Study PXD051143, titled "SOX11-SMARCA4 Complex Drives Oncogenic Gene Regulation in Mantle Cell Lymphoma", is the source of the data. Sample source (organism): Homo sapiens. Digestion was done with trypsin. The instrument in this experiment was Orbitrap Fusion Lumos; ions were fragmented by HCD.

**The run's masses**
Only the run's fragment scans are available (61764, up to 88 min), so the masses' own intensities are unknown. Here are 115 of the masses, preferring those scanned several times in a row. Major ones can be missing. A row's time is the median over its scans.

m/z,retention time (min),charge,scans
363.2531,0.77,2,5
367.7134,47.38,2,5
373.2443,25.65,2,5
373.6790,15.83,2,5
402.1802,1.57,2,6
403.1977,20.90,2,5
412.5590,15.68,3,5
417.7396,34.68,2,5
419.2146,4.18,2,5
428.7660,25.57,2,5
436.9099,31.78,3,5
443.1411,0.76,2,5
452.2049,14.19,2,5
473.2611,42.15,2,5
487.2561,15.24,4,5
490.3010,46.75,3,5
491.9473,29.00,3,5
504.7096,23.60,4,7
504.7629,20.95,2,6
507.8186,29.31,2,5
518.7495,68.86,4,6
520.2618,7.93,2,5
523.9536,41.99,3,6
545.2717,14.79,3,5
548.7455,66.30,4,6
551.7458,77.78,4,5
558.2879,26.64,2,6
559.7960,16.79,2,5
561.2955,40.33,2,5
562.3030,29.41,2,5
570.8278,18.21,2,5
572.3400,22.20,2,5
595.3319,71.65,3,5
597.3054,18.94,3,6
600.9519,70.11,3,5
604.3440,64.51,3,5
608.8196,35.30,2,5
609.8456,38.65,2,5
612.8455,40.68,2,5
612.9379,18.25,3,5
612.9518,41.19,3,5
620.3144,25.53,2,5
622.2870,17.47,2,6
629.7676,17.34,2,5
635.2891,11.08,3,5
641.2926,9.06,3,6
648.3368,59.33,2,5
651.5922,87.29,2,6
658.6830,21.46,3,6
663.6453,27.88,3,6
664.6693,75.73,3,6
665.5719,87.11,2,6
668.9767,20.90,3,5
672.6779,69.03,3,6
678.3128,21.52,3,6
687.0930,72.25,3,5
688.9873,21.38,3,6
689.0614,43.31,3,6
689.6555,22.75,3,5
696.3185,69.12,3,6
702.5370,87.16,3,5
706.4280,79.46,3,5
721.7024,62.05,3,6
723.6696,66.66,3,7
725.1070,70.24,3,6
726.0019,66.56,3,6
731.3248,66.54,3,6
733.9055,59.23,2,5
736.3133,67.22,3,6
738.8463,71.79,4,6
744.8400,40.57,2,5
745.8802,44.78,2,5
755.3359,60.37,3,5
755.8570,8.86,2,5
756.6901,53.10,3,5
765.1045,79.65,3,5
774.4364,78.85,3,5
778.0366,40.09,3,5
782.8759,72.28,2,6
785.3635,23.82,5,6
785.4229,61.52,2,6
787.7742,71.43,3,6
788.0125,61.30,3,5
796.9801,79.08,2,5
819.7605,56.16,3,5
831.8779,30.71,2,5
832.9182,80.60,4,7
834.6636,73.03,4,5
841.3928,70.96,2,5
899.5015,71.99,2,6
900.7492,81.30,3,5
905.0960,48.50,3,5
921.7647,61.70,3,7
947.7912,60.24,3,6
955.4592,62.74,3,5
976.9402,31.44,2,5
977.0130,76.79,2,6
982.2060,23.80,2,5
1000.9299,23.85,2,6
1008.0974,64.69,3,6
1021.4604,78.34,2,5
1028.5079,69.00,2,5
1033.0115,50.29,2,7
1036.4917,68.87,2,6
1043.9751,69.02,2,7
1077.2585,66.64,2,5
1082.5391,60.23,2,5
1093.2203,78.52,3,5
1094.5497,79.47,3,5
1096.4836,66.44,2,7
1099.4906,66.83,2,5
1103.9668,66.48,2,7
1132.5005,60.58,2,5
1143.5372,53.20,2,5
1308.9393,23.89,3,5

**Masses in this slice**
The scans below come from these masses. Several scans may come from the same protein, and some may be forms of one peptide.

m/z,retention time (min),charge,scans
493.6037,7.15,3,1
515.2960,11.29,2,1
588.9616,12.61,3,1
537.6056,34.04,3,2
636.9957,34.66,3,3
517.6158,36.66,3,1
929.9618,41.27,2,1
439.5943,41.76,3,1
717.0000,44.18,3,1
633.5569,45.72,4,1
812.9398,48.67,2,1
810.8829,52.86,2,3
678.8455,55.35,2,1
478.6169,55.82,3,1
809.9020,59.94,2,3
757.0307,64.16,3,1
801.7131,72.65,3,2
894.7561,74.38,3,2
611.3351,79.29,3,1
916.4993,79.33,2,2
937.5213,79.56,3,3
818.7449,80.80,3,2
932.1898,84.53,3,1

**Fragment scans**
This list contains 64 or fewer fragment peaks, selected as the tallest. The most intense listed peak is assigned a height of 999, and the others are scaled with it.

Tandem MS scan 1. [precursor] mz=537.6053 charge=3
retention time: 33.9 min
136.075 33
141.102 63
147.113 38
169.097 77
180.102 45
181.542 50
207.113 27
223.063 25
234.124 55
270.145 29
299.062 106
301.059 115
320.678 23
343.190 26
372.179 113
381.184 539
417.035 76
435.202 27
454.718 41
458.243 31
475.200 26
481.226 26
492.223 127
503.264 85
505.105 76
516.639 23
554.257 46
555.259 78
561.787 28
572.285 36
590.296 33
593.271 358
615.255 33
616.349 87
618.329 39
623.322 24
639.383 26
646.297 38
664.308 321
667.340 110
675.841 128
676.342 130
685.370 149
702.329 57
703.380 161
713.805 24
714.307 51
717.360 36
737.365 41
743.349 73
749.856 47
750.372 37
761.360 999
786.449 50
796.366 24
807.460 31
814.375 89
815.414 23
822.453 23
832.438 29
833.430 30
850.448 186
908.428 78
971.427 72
Assignments:
* 147.113 = y1
* 435.202 = y3
* 492.223 = y4
* 593.271 = y5
* 664.308 = y6
* 761.360 = y7
* 381.184 = y7++
* 908.428 = y8
* 454.718 = y8++
* 503.264 = b4
* 616.349 = b5
* 703.380 = b6
* 850.448 = b7
* 475.200 = y4-NH3
* 646.297 = y6-H2O
* 743.349 = y7-H2O
* 372.179 = y7-H2O++
* 639.383 = b6-CH4SO
* 685.370 = b6-H2O
* 343.190 = b6-H2O++
* 786.449 = b7-CH4SO
* 832.438 = b7-H2O
* 833.430 = b7-NH3
* 822.453 = a7
* 141.102 = PA-CO internal
* 169.097 = PA internal
* 270.145 = PAT internal
* 615.255 = PATGC(+57.02)Q internal
Top hit: M(+15.99)KLNISFPATGC(+57.02)QK, 0.99

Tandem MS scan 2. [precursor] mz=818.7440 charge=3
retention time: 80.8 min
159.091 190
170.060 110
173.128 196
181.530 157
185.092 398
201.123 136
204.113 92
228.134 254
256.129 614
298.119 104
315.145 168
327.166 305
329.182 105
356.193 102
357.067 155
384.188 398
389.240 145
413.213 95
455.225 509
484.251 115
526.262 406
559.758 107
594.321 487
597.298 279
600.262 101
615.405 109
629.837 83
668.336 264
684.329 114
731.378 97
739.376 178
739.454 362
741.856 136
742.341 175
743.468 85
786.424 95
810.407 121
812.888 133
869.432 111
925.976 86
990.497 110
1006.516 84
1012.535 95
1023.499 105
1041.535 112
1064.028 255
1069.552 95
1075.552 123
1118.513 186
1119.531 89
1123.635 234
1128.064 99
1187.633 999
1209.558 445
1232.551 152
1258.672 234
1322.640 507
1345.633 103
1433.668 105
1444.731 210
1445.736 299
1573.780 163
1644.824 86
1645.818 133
Assignments:
* 389.240 = y3
* 615.405 = y5
* 743.468 = y7
* 1187.633 = y11
* 594.321 = y11++
* 1258.672 = y12
* 629.837 = y12++
* 1444.731 = y14
* 1573.780 = y15
* 1644.824 = y16
* 185.092 = b2
* 256.129 = b3
* 327.166 = b4
* 384.188 = b5
* 455.225 = b6
* 526.262 = b7
* 597.298 = b8
* 668.336 = b9
* 739.376 = b10
* 810.407 = b11
* 1123.635 = y11-CH4SO
* 228.134 = a3
* 356.193 = a5
* 1445.736 = y14 13C
* 1645.818 = y16 13C
Top hit: (+42.01)-AAAAGAAAAAAAEGEAPAEM(+15.99)GALLLEK, 0.99

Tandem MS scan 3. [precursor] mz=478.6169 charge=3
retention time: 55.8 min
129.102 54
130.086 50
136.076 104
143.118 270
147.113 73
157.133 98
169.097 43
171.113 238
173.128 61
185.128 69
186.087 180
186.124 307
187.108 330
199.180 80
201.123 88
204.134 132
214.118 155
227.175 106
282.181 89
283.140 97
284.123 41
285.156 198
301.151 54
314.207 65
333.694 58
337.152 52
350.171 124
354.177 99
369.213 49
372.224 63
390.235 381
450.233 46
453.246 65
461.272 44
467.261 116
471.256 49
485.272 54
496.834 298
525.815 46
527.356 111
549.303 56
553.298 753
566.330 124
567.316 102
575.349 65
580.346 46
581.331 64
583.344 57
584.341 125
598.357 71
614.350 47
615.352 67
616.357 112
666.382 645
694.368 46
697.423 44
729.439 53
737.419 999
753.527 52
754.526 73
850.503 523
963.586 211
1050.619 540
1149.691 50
Assignments:
* 147.113 = y1
* 204.134 = y2
* 390.235 = y3
* 553.298 = y4
* 666.382 = y5
* 333.694 = y5++
* 737.419 = y6
* 369.213 = y6++
* 850.503 = y7
* 963.586 = y8
* 1050.619 = y9
* 525.815 = y9++
* 1149.691 = y10
* 575.349 = y10++
* 171.113 = b2
* 285.156 = b3
* 471.256 = b5
* 584.341 = b6
* 697.423 = b7
* 129.102 = y1-H2O
* 130.086 = y1-NH3
* 186.124 = y2-H2O
* 187.108 = y2-NH3
* 372.224 = y3-H2O
* 453.246 = b5-H2O
* 566.330 = b6-H2O
* 567.316 = b6-NH3
* 143.118 = a2
* 157.133 = LA-CO internal
* 173.128 = SL-CO internal
* 185.128 = LA internal
* 186.087 = AN internal
* 199.180 = LL-CO internal
* 201.123 = SL internal
* 214.118 = NV internal
* 227.175 = LL internal
* 283.140 = NVS-H2O internal
* 301.151 = NVS internal
* 314.207 = SLL internal
* 350.171 = YK(+58.01) internal
* 136.076 = imm Y
Top hit: VANVSLLALYK(+58.01)GK, 0.75

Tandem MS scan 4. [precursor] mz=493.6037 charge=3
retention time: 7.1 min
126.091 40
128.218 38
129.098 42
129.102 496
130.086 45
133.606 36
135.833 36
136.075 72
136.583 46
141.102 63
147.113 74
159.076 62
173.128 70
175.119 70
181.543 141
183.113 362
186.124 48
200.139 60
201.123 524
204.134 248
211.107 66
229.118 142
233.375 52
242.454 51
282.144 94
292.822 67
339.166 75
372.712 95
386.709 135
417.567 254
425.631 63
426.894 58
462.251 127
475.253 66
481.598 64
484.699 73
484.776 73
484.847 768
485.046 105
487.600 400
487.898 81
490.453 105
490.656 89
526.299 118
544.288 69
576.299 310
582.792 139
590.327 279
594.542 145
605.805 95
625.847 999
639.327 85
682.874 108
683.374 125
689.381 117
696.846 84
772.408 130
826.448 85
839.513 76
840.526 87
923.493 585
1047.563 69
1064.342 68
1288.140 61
Assignments:
* 147.113 = y1
* 204.134 = y2
* 475.253 = y5
* 576.299 = y6
* 689.381 = y7
* 826.448 = y8
* 923.493 = y9
* 462.251 = y9++
* 526.299 = y10++
* 590.327 = y12++
* 625.847 = y13++
* 417.567 = y13+++
* 229.118 = b2
* 129.102 = y1-H2O
* 130.086 = y1-NH3
* 186.124 = y2-H2O
* 211.107 = b2-H2O
* 282.144 = b3-H2O
* 339.166 = b4-H2O
* 772.408 = b8-H2O
* 386.709 = b8-H2O++
* 201.123 = a2
* 487.600 = precursor-H2O+++
* 200.139 = AK internal
Top hit: EVAGAKPHITAAEGK, 0.99

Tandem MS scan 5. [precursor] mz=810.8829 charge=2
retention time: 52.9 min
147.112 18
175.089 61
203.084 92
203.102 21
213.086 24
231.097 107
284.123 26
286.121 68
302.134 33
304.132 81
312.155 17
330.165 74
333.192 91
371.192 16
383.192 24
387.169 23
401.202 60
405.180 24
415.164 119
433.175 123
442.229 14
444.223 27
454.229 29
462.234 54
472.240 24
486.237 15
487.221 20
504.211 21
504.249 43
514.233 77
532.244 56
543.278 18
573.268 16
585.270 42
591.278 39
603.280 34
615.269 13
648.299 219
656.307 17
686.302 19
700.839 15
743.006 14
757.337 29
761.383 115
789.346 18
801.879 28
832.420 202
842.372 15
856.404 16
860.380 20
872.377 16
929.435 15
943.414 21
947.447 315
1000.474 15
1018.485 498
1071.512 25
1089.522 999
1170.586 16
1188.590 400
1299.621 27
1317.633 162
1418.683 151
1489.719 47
Assignments:
* 147.112 = y1
* 333.192 = y2
* 462.234 = y3
* 591.278 = y4
* 648.299 = y5
* 761.383 = y6
* 832.420 = y7
* 947.447 = y8
* 1018.485 = y9
* 1089.522 = y10
* 1188.590 = y11
* 1317.633 = y12
* 1418.683 = y13
* 1489.719 = y14
* 203.084 = b2
* 304.132 = b3
* 433.175 = b4
* 532.244 = b5
* 603.280 = b6
* 789.346 = b8
* 860.380 = b9
* 444.223 = y3-H2O
* 573.268 = y4-H2O
* 929.435 = y8-H2O
* 1000.474 = y9-H2O
* 1071.512 = y10-H2O
* 1170.586 = y11-H2O
* 1299.621 = y12-H2O
* 700.839 = y13-H2O++
* 286.121 = b3-H2O
* 415.164 = b4-H2O
* 514.233 = b5-H2O
* 585.270 = b6-H2O
* 656.307 = b7-H2O
* 842.372 = b9-H2O
* 175.089 = a2
* 405.180 = a4
* 504.249 = a5
* 801.879 = precursor-H2O++
* 203.102 = TE-CO internal
* 213.086 = TE-H2O internal
* 231.097 = TE internal
* 284.123 = ATE-H2O internal
* 302.134 = ATE internal
* 312.155 = TEV-H2O internal
* 330.165 = TEV internal
* 371.192 = EVAA internal
* 401.202 = ATEV internal
Top hit: MATEVAADALGEEWK, 0.99

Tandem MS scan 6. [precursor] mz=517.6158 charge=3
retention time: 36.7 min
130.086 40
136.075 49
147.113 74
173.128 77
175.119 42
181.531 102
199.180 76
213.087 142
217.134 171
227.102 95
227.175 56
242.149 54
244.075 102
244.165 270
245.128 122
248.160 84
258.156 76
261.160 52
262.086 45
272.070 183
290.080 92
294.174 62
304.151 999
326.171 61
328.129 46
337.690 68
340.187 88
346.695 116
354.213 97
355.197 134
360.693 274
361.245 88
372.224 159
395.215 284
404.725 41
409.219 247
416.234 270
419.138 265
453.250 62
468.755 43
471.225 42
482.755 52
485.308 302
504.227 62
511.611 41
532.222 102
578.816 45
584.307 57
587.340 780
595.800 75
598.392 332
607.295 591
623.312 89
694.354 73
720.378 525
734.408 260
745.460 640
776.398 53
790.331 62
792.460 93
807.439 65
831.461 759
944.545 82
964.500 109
Assignments:
* 147.113 = y1
* 248.160 = y2
* 361.245 = y3
* 587.340 = y5
* 294.174 = y5++
* 734.408 = y6
* 831.461 = y7
* 416.234 = y7++
* 944.545 = y8
* 578.816 = y10++
* 258.156 = b2
* 395.215 = b3
* 607.295 = b5
* 304.151 = b5++
* 720.378 = b6
* 360.693 = b6++
* 409.219 = b7++
* 964.500 = b8
* 482.755 = b8++
* 595.800 = b10++
* 130.086 = y1-NH3
* 694.354 = b12-NH3++
* 511.611 = precursor-H2O+++
* 213.087 = PD internal
* 217.134 = PF-CO internal
* 227.102 = PE internal
* 245.128 = PF internal
* 326.171 = PDL internal
* 340.187 = PEI internal
* 471.225 = PFPE internal
* 584.307 = PFPEI internal
Top hit: TRHPDLPFPEITK, 0.99
Apparently also in the isolation window: EC(+57.02)FLIQPK, charge 2, m/z 517.77; its peaks: y2 244.165, b2 290.080, y3 372.224, y4 485.308, y5 598.392, y6 745.460

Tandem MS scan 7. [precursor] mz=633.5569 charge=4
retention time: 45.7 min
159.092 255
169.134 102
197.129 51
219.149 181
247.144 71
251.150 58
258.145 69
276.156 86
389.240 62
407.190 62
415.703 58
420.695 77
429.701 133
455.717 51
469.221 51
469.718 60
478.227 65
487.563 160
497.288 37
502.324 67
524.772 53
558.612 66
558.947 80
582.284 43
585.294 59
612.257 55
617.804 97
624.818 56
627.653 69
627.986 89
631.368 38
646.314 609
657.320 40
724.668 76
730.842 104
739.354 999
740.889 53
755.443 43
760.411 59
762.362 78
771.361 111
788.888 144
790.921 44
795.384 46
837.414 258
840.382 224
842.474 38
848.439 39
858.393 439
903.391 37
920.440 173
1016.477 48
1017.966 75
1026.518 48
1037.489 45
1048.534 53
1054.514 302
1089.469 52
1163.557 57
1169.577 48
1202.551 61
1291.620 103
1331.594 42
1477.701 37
Assignments:
* 276.156 = y2
* 389.240 = y3
* 502.324 = y4
* 631.368 = y5
* 760.411 = y6
* 920.440 = y7
* 1048.534 = y8
* 524.772 = y8++
* 1163.557 = y9
* 582.284 = y9++
* 617.804 = y10++
* 1291.620 = y11
* 646.314 = y11++
* 1477.701 = y12
* 739.354 = y12++
* 788.888 = y13++
* 837.414 = y14++
* 558.612 = y14+++
* 1017.966 = y17++
* 724.668 = y18+++
* 762.362 = y19+++
* 795.384 = y20+++
* 247.144 = b2
* 497.288 = b4
* 657.320 = b5
* 771.361 = b6
* 858.393 = b7
* 429.701 = b7++
* 478.227 = b8++
* 1054.514 = b9
* 258.145 = y2-H2O
* 730.842 = y12-NH3++
* 840.382 = b7-H2O
* 420.695 = b7-H2O++
* 469.221 = b8-H2O++
* 469.718 = b8-NH3++
* 1037.489 = b9-NH3
* 219.149 = a2
* 1026.518 = a9
* 169.134 = PV-CO internal
* 197.129 = PV internal
* 251.150 = IH internal
* 159.092 = imm W
* 558.947 = y14+++ 13C
Top hit: FVIHC(+57.02)NSPVWGADKC(+57.02)EELLEK, 0.99

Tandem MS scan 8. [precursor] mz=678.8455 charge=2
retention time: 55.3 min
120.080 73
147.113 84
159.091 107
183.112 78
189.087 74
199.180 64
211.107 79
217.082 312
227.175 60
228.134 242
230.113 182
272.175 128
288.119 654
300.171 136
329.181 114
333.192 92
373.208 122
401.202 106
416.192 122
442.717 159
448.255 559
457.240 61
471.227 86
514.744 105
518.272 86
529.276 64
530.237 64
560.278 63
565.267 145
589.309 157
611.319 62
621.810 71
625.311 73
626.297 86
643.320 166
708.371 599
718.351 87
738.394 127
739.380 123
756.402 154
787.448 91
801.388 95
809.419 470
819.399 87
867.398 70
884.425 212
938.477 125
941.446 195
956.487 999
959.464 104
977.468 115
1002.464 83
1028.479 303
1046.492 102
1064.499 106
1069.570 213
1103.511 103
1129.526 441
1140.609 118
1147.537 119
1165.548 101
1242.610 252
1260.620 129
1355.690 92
Assignments:
* 147.113 = y1
* 448.255 = y4
* 611.319 = y5
* 708.371 = y6
* 809.419 = y7
* 956.487 = y8
* 1069.570 = y9
* 1140.609 = y10
* 217.082 = b2
* 288.119 = b3
* 401.202 = b4
* 938.477 = y8-H2O
* 189.087 = a2
* 373.208 = a4
* 120.080 = imm F
Top hit: TDAIFTPYPGFK, 0.99
Apparently also in the isolation window: INTQWLLTSGTTEANAWK, charge 3, m/z 678.68; its peaks: b2 228.134, b3 329.181, y2 333.192, b4 457.240, y4 518.272, y5 589.309, b5 643.320, y6 718.351, b6 756.402, y7 819.399, y9 977.468, y10 1064.499, y11 1165.548

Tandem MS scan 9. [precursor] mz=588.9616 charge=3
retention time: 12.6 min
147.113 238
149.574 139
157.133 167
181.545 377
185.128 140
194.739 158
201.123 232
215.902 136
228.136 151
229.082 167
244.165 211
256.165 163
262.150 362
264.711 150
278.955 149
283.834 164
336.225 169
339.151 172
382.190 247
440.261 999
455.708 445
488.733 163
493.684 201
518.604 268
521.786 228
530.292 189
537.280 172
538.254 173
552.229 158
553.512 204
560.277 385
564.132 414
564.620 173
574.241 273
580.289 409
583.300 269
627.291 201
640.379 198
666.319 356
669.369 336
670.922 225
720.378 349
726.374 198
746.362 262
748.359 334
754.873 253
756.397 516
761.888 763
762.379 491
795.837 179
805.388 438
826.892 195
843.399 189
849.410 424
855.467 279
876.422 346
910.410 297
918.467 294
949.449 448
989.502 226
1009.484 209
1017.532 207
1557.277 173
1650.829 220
Assignments:
* 440.261 = y4
* 669.369 = y6
* 756.397 = y7
* 855.467 = y8
* 185.128 = b2
* 537.280 = b5
* 666.319 = b6
* 382.190 = b7++
* 910.410 = b8
* 455.708 = b8++
* 1009.484 = b9
* 157.133 = a2
* 244.165 = a3
Top hit: ALSHQEPM(+15.99)VSTQPAPR, 0.99

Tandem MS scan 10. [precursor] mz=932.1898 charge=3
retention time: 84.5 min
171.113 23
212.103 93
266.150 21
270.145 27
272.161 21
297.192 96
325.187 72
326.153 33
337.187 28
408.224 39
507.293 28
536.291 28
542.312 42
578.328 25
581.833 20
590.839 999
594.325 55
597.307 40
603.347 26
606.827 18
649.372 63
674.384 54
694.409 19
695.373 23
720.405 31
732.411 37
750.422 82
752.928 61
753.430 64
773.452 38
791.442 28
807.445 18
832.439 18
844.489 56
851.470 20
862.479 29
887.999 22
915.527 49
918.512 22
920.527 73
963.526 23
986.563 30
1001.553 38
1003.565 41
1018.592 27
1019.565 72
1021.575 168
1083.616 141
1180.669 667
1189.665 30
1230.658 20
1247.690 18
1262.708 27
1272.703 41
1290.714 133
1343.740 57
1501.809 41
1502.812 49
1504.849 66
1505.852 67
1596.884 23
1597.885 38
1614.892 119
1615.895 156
Assignments:
* 603.347 = y7
* 674.384 = y8
* 773.452 = y9
* 844.489 = y10
* 915.527 = y11
* 986.563 = y12
* 1083.616 = y13
* 542.312 = y13++
* 1180.669 = y14
* 590.839 = y14++
* 1504.849 = y18
* 752.928 = y18++
* 171.113 = b2
* 272.161 = b3
* 597.307 = b6
* 807.445 = b8
* 920.527 = b9
* 1021.575 = b10
* 1189.665 = b12
* 1290.714 = b13
* 1501.809 = b16
* 1614.892 = b17
* 581.833 = y14-H2O++
* 1003.565 = b10-H2O
* 1272.703 = b13-H2O
* 1596.884 = b17-H2O
* 212.103 = PGG internal
* 266.150 = PPA internal
* 270.145 = TPA internal
* 325.187 = PGGL internal
* 326.153 = PPM internal
* 337.187 = PPAA internal
* 408.224 = PPAAA internal
* 507.293 = PPAAAV internal
* 536.291 = PPMPL internal
* 649.372 = PPMPLL internal
* 753.430 = y18++ 13C
* 1502.812 = b16 13C
* 1505.852 = y18 13C
* 1597.885 = b17-H2O 13C
* 1615.895 = b17 13C
Top hit: AVTPPMPLLTPATPGGLPPAAAVAAAAATAK, 0.99

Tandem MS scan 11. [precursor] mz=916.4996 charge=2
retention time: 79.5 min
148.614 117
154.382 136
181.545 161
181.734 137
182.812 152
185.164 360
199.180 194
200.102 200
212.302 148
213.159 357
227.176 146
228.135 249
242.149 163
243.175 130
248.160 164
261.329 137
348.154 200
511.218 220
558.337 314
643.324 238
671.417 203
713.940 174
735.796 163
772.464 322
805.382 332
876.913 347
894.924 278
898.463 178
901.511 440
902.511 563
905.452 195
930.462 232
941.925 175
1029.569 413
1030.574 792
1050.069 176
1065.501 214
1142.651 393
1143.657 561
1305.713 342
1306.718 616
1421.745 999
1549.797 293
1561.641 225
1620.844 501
Assignments:
* 558.337 = y5
* 671.417 = y6
* 772.464 = y7
* 901.511 = y8
* 1029.569 = y9
* 1142.651 = y10
* 1305.713 = y11
* 213.159 = b2
* 185.164 = a2
Top hit: LVAQDYLQETLGQVVR, 0.99

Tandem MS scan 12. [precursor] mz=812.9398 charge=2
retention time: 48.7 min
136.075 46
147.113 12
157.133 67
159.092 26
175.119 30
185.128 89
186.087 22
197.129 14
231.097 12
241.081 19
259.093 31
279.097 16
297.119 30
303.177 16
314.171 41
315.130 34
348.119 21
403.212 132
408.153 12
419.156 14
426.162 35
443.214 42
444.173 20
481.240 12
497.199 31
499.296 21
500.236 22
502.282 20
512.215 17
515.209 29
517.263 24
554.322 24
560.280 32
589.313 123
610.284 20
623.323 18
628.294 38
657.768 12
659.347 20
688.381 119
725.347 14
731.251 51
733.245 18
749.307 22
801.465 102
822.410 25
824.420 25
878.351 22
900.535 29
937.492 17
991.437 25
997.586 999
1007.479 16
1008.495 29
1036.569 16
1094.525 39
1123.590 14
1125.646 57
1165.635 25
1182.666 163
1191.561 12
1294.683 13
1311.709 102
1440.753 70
Assignments:
* 175.119 = y1
* 403.212 = y3
* 502.282 = y4
* 589.313 = y5
* 688.381 = y6
* 801.465 = y7
* 900.535 = y8
* 997.586 = y9
* 499.296 = y9++
* 1125.646 = y10
* 1182.666 = y11
* 1311.709 = y12
* 1440.753 = y13
* 185.128 = b2
* 314.171 = b3
* 443.214 = b4
* 500.236 = b5
* 628.294 = b6
* 725.347 = b7
* 824.420 = b8
* 937.492 = b9
* 1036.569 = b10
* 1123.590 = b11
* 554.322 = y10-H2O++
* 1165.635 = y11-NH3
* 1294.683 = y12-NH3
* 610.284 = b6-H2O
* 157.133 = a2
* 186.087 = GQ internal
* 197.129 = PV internal
* 231.097 = EE-CO internal
* 241.081 = EE-H2O internal
* 259.093 = EE internal
* 297.119 = EGQ-H2O internal
* 315.130 = EGQ internal
* 444.173 = EEGQ internal
Top hit: AIEEGQPVLVSVPMR, 0.99

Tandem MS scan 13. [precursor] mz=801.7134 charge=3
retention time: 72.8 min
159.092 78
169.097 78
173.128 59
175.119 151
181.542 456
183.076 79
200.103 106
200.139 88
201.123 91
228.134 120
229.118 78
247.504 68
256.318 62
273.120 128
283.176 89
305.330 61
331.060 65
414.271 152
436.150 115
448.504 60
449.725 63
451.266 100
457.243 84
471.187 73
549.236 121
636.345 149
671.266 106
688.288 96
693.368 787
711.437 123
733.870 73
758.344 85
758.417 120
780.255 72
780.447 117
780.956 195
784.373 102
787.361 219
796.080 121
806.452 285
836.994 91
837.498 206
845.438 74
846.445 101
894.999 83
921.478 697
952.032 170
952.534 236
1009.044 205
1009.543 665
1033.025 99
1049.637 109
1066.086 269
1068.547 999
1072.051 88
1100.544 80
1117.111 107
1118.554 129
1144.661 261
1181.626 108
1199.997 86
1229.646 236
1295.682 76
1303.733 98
Assignments:
* 175.119 = y1
* 451.266 = y3
* 636.345 = y5
* 693.368 = y6
* 806.452 = y7
* 921.478 = y8
* 1068.547 = y9
* 1181.626 = y10
* 1295.682 = y11
* 200.103 = b2
* 688.288 = b7
* 787.361 = b8
* 183.076 = b2-NH3
* 671.266 = b7-NH3
* 228.134 = LGG internal
* 436.150 = SSM(+15.99)N internal
Top hit: AQSSQDAVSSM(+15.99)NLFDLGGQYLR, 0.99

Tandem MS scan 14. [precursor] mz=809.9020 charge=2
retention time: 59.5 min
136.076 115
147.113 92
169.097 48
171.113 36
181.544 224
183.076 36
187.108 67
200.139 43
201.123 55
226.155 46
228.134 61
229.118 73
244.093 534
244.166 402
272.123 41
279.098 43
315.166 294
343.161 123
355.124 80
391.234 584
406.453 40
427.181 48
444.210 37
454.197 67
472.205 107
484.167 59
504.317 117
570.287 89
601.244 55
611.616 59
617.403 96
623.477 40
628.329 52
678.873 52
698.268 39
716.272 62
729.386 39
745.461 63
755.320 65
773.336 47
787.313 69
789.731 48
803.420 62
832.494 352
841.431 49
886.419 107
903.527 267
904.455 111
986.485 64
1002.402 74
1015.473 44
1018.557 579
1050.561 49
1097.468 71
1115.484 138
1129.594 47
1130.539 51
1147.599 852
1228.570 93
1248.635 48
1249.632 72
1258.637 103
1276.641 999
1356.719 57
Assignments:
* 147.113 = y1
* 244.166 = y2
* 391.234 = y3
* 504.317 = y4
* 617.403 = y5
* 745.461 = y6
* 832.494 = y7
* 903.527 = y8
* 1018.557 = y9
* 1147.599 = y10
* 1276.641 = y11
* 244.093 = b3
* 343.161 = b4
* 472.205 = b5
* 601.244 = b6
* 716.272 = b7
* 787.313 = b8
* 1002.402 = b10
* 1115.484 = b11
* 1228.570 = b12
* 226.155 = y2-H2O
* 1129.594 = y10-H2O
* 1258.637 = y11-H2O
* 454.197 = b5-H2O
* 698.268 = b7-H2O
* 1097.468 = b11-H2O
* 315.166 = a4
* 444.210 = a5
* 201.123 = VE-CO internal
* 229.118 = VE internal
* 272.123 = GDV internal
Top hit: AGDVEEDASQLIFPK, 0.99

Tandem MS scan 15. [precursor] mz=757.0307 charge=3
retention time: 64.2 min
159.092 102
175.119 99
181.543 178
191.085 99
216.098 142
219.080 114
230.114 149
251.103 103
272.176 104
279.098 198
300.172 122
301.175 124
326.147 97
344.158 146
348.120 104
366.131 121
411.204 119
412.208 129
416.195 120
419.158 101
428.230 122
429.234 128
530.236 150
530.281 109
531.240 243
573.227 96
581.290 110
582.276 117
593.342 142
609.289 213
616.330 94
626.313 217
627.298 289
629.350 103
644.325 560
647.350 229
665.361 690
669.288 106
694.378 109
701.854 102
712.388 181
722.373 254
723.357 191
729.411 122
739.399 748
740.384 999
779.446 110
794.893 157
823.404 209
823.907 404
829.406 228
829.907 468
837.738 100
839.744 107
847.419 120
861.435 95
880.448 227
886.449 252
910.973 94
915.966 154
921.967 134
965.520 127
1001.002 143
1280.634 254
Assignments:
* 175.119 = y1
* 593.342 = y5
* 779.446 = y6
* 965.520 = y7
* 1280.634 = y10
* 861.435 = y15++
* 910.973 = y16++
* 219.080 = b2
* 530.236 = b5-H2O
* 626.313 = b7-CH4SO
* 191.085 = a2
* 159.092 = imm W
Top hit: M(+15.99)ATEVAADALGEEWK(+58.01)GYVVR, 0.40

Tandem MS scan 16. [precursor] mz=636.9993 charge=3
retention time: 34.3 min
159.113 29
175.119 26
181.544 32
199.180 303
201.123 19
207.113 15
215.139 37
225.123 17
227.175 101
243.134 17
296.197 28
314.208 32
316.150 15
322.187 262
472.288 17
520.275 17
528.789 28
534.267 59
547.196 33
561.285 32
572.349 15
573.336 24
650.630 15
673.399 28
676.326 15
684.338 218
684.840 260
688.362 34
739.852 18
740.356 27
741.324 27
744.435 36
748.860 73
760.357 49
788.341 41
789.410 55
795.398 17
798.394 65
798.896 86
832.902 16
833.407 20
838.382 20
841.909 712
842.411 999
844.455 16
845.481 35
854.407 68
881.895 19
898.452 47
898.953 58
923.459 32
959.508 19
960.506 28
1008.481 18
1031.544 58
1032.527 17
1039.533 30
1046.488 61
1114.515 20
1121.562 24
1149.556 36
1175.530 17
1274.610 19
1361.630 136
Assignments:
* 175.119 = y1
* 322.187 = y2
* 534.267 = y4
* 760.357 = y6
* 1114.515 = y9
* 684.338 = y11++
* 748.860 = y12++
* 798.394 = y13++
* 841.909 = y14++
* 898.452 = y15++
* 227.175 = b2
* 314.208 = b3
* 688.362 = b12++
* 739.852 = y12-H2O++
* 832.902 = y14-H2O++
* 296.197 = b3-H2O
* 199.180 = a2
* 201.123 = IS internal
* 316.150 = SVE internal
* 684.840 = y11++ 13C
* 740.356 = y12-H2O++ 13C
* 798.896 = y13++ 13C
* 833.407 = y14-H2O++ 13C
* 842.411 = y14++ 13C
* 898.953 = y15++ 13C
Top hit: LISVEPRPEQPEPDFR, 0.99

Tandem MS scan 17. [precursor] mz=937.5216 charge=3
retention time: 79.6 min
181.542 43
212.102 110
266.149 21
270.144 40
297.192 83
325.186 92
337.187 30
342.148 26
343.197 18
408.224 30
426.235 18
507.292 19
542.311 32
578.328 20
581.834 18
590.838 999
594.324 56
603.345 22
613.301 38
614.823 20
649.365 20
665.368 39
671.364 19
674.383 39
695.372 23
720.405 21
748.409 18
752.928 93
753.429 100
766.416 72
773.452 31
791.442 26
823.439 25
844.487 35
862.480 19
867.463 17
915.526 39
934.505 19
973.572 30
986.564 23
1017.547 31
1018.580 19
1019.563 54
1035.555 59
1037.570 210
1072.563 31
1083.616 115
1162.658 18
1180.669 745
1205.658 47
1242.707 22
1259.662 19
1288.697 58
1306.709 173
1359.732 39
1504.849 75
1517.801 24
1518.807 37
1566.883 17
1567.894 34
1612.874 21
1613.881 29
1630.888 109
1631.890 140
Against scan 10, this peptide measures about 16.00 Da heavier. The peaks in common include scan 10's y11, y12, y13, y13++, y14, y14++, y18 and y18++. Moved by the same mass: scan 10's b6 to 613.301, b8 to 823.439, b10 to 1037.570, b12 to 1205.658, b13 to 1306.709.
Assignments:
* 603.345 = y7
* 674.383 = y8
* 773.452 = y9
* 844.487 = y10
* 915.526 = y11
* 986.564 = y12
* 1083.616 = y13
* 542.311 = y13++
* 1180.669 = y14
* 590.838 = y14++
* 1504.849 = y18
* 752.928 = y18++
* 613.301 = b6
* 823.439 = b8
* 1037.570 = b10
* 1205.658 = b12
* 1306.709 = b13
* 1517.801 = b16
* 1630.888 = b17
* 1162.658 = y14-H2O
* 581.834 = y14-H2O++
* 973.572 = b10-CH4SO
* 1019.563 = b10-H2O
* 1242.707 = b13-CH4SO
* 1288.697 = b13-H2O
* 1566.883 = b17-CH4SO
* 1612.874 = b17-H2O
* 212.102 = PGG internal
* 266.149 = PPA internal
* 270.144 = TPA internal
* 325.186 = PGGL internal
* 337.187 = PPAA internal
* 342.148 = PPM(+15.99) internal
* 408.224 = PPAAA internal
* 507.292 = PPAAAV internal
* 665.368 = PPM(+15.99)PLL internal
* 753.429 = y18++ 13C
* 1518.807 = b16 13C
* 1613.881 = b17-H2O 13C
* 1631.890 = b17 13C
Top hit: AVTPPM(+15.99)PLLTPATPGGLPPAAAVAAAAATAK, 0.90

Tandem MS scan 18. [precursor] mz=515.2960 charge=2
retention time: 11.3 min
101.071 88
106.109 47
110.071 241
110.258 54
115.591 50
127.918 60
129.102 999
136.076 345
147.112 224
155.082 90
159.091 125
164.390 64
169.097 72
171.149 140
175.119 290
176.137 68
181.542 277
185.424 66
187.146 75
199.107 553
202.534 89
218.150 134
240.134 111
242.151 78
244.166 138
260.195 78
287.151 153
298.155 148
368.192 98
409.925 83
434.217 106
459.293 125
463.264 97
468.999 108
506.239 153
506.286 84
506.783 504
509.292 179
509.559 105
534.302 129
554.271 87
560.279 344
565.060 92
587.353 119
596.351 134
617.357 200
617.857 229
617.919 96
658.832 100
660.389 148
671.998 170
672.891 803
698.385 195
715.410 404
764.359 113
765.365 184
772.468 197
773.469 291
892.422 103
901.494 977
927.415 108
Assignments:
* 147.112 = y1
* 218.150 = y2
* 459.293 = y4
* 587.353 = y5
* 715.410 = y6
* 901.494 = y7
* 129.102 = y1-H2O
* 698.385 = y6-NH3
* 298.155 = b2-NH3
* 554.271 = b4-NH3
* 506.286 = precursor-H2O++
* 506.783 = precursor-NH3++
* 101.071 = imm Q
* 159.091 = imm W
Top hit: KWQQLQAK, 0.99

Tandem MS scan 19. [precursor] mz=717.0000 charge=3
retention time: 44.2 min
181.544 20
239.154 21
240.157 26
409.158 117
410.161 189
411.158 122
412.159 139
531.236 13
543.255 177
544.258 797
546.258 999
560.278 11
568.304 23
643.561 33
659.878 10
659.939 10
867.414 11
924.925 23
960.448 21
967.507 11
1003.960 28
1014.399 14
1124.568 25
Assignments:
* 967.507 = y9
* 568.304 = y11++
* 867.414 = y17++
* 924.925 = y18++
* 960.448 = y19++
* 1003.960 = y20++
* 1014.399 = b11
Top hit: AASADSTTEGTPADGFTVLSTK plus a sodium ion in place of a proton (+21.982 Da), site not determined, 0.40

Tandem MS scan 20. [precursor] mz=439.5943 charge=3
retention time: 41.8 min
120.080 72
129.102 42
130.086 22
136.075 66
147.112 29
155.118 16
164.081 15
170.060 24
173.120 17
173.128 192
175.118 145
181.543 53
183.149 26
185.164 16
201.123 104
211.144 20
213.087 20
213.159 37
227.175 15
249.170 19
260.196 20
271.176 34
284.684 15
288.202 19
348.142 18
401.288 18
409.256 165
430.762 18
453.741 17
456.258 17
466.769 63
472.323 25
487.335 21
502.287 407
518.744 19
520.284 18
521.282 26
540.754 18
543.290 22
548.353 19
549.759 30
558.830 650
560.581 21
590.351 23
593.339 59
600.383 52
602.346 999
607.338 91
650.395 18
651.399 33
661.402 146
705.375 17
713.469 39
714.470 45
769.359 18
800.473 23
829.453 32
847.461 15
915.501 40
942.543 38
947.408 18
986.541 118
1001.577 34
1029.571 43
Assignments:
* 175.118 = y1
* 288.202 = y2
* 661.402 = y5
* 409.256 = y6++
* 466.769 = y7++
* 502.287 = y8++
* 558.830 = y9++
* 602.346 = y10++
* 201.123 = b2
* 1029.571 = b9
* 271.176 = y2-NH3
* 800.473 = y6-NH3
* 915.501 = y7-NH3
* 986.541 = y8-NH3
* 593.339 = y10-H2O++
* 173.128 = a2
* 1001.577 = a9
* 183.149 = PL-CO internal
* 211.144 = PL internal
* 456.258 = IADR internal
* 136.075 = imm Y
Top hit: LSIADRPLYLR, 0.98

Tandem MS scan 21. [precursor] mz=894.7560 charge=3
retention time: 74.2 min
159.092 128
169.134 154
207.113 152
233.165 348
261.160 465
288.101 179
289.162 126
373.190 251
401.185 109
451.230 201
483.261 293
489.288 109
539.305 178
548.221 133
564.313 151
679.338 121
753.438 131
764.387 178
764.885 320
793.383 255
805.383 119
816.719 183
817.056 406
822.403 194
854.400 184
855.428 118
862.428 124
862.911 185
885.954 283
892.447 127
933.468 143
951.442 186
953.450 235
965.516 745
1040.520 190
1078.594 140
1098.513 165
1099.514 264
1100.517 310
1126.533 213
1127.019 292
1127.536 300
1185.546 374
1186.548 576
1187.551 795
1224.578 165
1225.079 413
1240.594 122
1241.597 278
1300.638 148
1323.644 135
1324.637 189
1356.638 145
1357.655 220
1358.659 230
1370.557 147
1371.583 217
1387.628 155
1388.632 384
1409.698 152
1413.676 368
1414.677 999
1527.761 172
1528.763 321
Assignments:
* 289.162 = y3
* 539.305 = y5
* 753.438 = y7
* 965.516 = y9
* 483.261 = y9++
* 1078.594 = y10
* 1409.698 = y13
* 1126.533 = y20++
* 1224.578 = y22++
* 816.719 = y22+++
* 207.113 = a2
* 817.056 = y22+++ 13C
* 1225.079 = y22++ 13C
Top hit: AYPVSGC(+57.02)FDYLSEDLPDTIHIGGR, 0.90

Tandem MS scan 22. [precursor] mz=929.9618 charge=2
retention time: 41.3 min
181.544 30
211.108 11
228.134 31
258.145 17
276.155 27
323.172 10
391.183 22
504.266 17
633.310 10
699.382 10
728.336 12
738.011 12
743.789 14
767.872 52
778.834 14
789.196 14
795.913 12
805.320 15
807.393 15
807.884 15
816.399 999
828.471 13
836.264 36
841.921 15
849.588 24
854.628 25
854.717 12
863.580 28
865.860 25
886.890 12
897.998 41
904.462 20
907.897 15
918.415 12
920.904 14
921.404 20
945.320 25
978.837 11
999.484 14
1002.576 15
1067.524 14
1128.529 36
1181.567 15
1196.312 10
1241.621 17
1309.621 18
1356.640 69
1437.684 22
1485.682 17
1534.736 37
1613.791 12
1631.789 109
Assignments:
* 276.155 = y2
* 391.183 = y3
* 504.266 = y4
* 633.310 = y5
* 904.462 = y8
* 1067.524 = y9
* 1181.567 = y10
* 1309.621 = y11
* 1437.684 = y12
* 1534.736 = y13
* 767.872 = y13++
* 1631.789 = y14
* 816.399 = y14++
* 228.134 = b2
* 258.145 = y2-H2O
* 1613.791 = y14-H2O
* 807.393 = y14-H2O++
* 807.884 = y14-NH3++
* 211.108 = b2-NH3
* 323.172 = QPP internal
* 728.336 = PPQQNY internal
Top hit: VQPPQQNYSLAELDEK, 0.99

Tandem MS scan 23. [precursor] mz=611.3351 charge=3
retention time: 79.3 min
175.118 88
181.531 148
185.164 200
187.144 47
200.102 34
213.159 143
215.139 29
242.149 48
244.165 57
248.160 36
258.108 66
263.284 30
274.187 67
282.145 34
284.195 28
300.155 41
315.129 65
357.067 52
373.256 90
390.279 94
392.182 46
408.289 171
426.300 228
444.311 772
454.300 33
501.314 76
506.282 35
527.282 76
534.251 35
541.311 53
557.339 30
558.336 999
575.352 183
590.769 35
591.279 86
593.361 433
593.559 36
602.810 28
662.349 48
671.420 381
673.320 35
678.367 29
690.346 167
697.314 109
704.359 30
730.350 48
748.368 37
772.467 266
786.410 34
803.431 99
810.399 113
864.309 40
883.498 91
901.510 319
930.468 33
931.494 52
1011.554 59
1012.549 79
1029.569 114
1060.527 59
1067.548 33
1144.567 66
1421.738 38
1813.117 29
The same neutral mass as scan 11, in a different charge state and at about the same time. The peaks in common include that scan's b2, y5, y6, y7, y8 and y9.
Assignments:
* 175.118 = y1
* 274.187 = y2
* 373.256 = y3
* 501.314 = y4
* 558.336 = y5
* 671.420 = y6
* 772.467 = y7
* 901.510 = y8
* 1029.569 = y9
* 213.159 = b2
* 284.195 = b3
* 527.282 = b5
* 690.346 = b6
* 803.431 = b7
* 931.494 = b8
* 1060.527 = b9
* 541.311 = y5-NH3
* 883.498 = y8-H2O
* 1011.554 = y9-H2O
* 1012.549 = y9-NH3
* 506.282 = y9-H2O++
* 673.320 = b6-NH3
* 786.410 = b7-NH3
* 185.164 = a2
* 662.349 = a6
* 187.144 = TL-CO internal
* 200.102 = AQ internal
* 215.139 = TL internal
* 242.149 = LQ internal
* 258.108 = QE internal
* 315.129 = AQD internal
* 392.182 = DYL internal
Top hit: LVAQDYLQETLGQVVR, 0.99

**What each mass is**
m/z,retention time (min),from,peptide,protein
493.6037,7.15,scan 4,EVAGAKPHITAAEGK,IMMT
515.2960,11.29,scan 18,KWQQLQAK,PRPF8
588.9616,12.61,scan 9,ALSHQEPM(+15.99)VSTQPAPR,RASAL3
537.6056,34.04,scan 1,M(+15.99)KLNISFPATGC(+57.02)QK,RPS6
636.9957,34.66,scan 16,LISVEPRPEQPEPDFR,MYO1G
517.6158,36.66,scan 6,TRHPDLPFPEITK,HMG20B
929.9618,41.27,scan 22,VQPPQQNYSLAELDEK,MBIP
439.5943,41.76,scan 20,LSIADRPLYLR,RASSF5
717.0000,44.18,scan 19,AASADSTTEGTPADGFTVLSTK with a sodium ion in place of a proton (+21.982 Da) (unlocalised) (only a guess),"MACROH2A1, if the peptide is right"
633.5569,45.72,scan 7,FVIHC(+57.02)NSPVWGADKC(+57.02)EELLEK,MACROH2A1
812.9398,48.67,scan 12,AIEEGQPVLVSVPMR,RASAL3
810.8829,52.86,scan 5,MATEVAADALGEEWK,RPS6
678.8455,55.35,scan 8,TDAIFTPYPGFK,MBIP
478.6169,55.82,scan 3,VANVSLLALYK(+58.01)GK (uncertain),"RPS23, if the peptide is right"
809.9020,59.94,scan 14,AGDVEEDASQLIFPK,POLR2D
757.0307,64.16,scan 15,M(+15.99)ATEVAADALGEEWK(+58.01)GYVVR (only a guess),"RPS6, if the peptide is right"
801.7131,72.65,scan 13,AQSSQDAVSSM(+15.99)NLFDLGGQYLR,PUF60
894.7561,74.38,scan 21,AYPVSGC(+57.02)FDYLSEDLPDTIHIGGR,DIDO1
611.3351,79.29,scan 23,LVAQDYLQETLGQVVR,RASAL3
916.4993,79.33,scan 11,LVAQDYLQETLGQVVR,RASAL3
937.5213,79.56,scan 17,AVTPPM(+15.99)PLLTPATPGGLPPAAAVAAAAATAK,PUF60
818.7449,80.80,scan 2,(+42.01)-AAAAGAAAAAAAEGEAPAEM(+15.99)GALLLEK,EHMT2
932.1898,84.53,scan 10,AVTPPMPLLTPATPGGLPPAAAVAAAAATAK,PUF60

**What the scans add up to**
- Scans 1 and 5: 2 peptides of Small ribosomal subunit protein eS6 (RPS6, P62753). These scans cover residues 1-14 and 32-46 of its 249 residues. Scan 15 may belong here too.
- Scans 8 and 22: 2 peptides of MAP3K12-binding inhibitory protein 1 (MBIP, Q9NS73). These scans cover residues 197-208 and 305-320 of its 344 residues.
- Scans 9, 11, 12 and 23: 3 peptides of RAS protein activator like-3 (RASAL3, Q86YV0). These scans cover residues 49-64, 515-530 and 735-749 of its 1011 residues.
- Scans 10, 13 and 17: 2 peptides of Poly(U)-binding-splicing factor PUF60 (PUF60, Q9UHX1). These scans cover residues 277-298 and 302-332 of its 559 residues.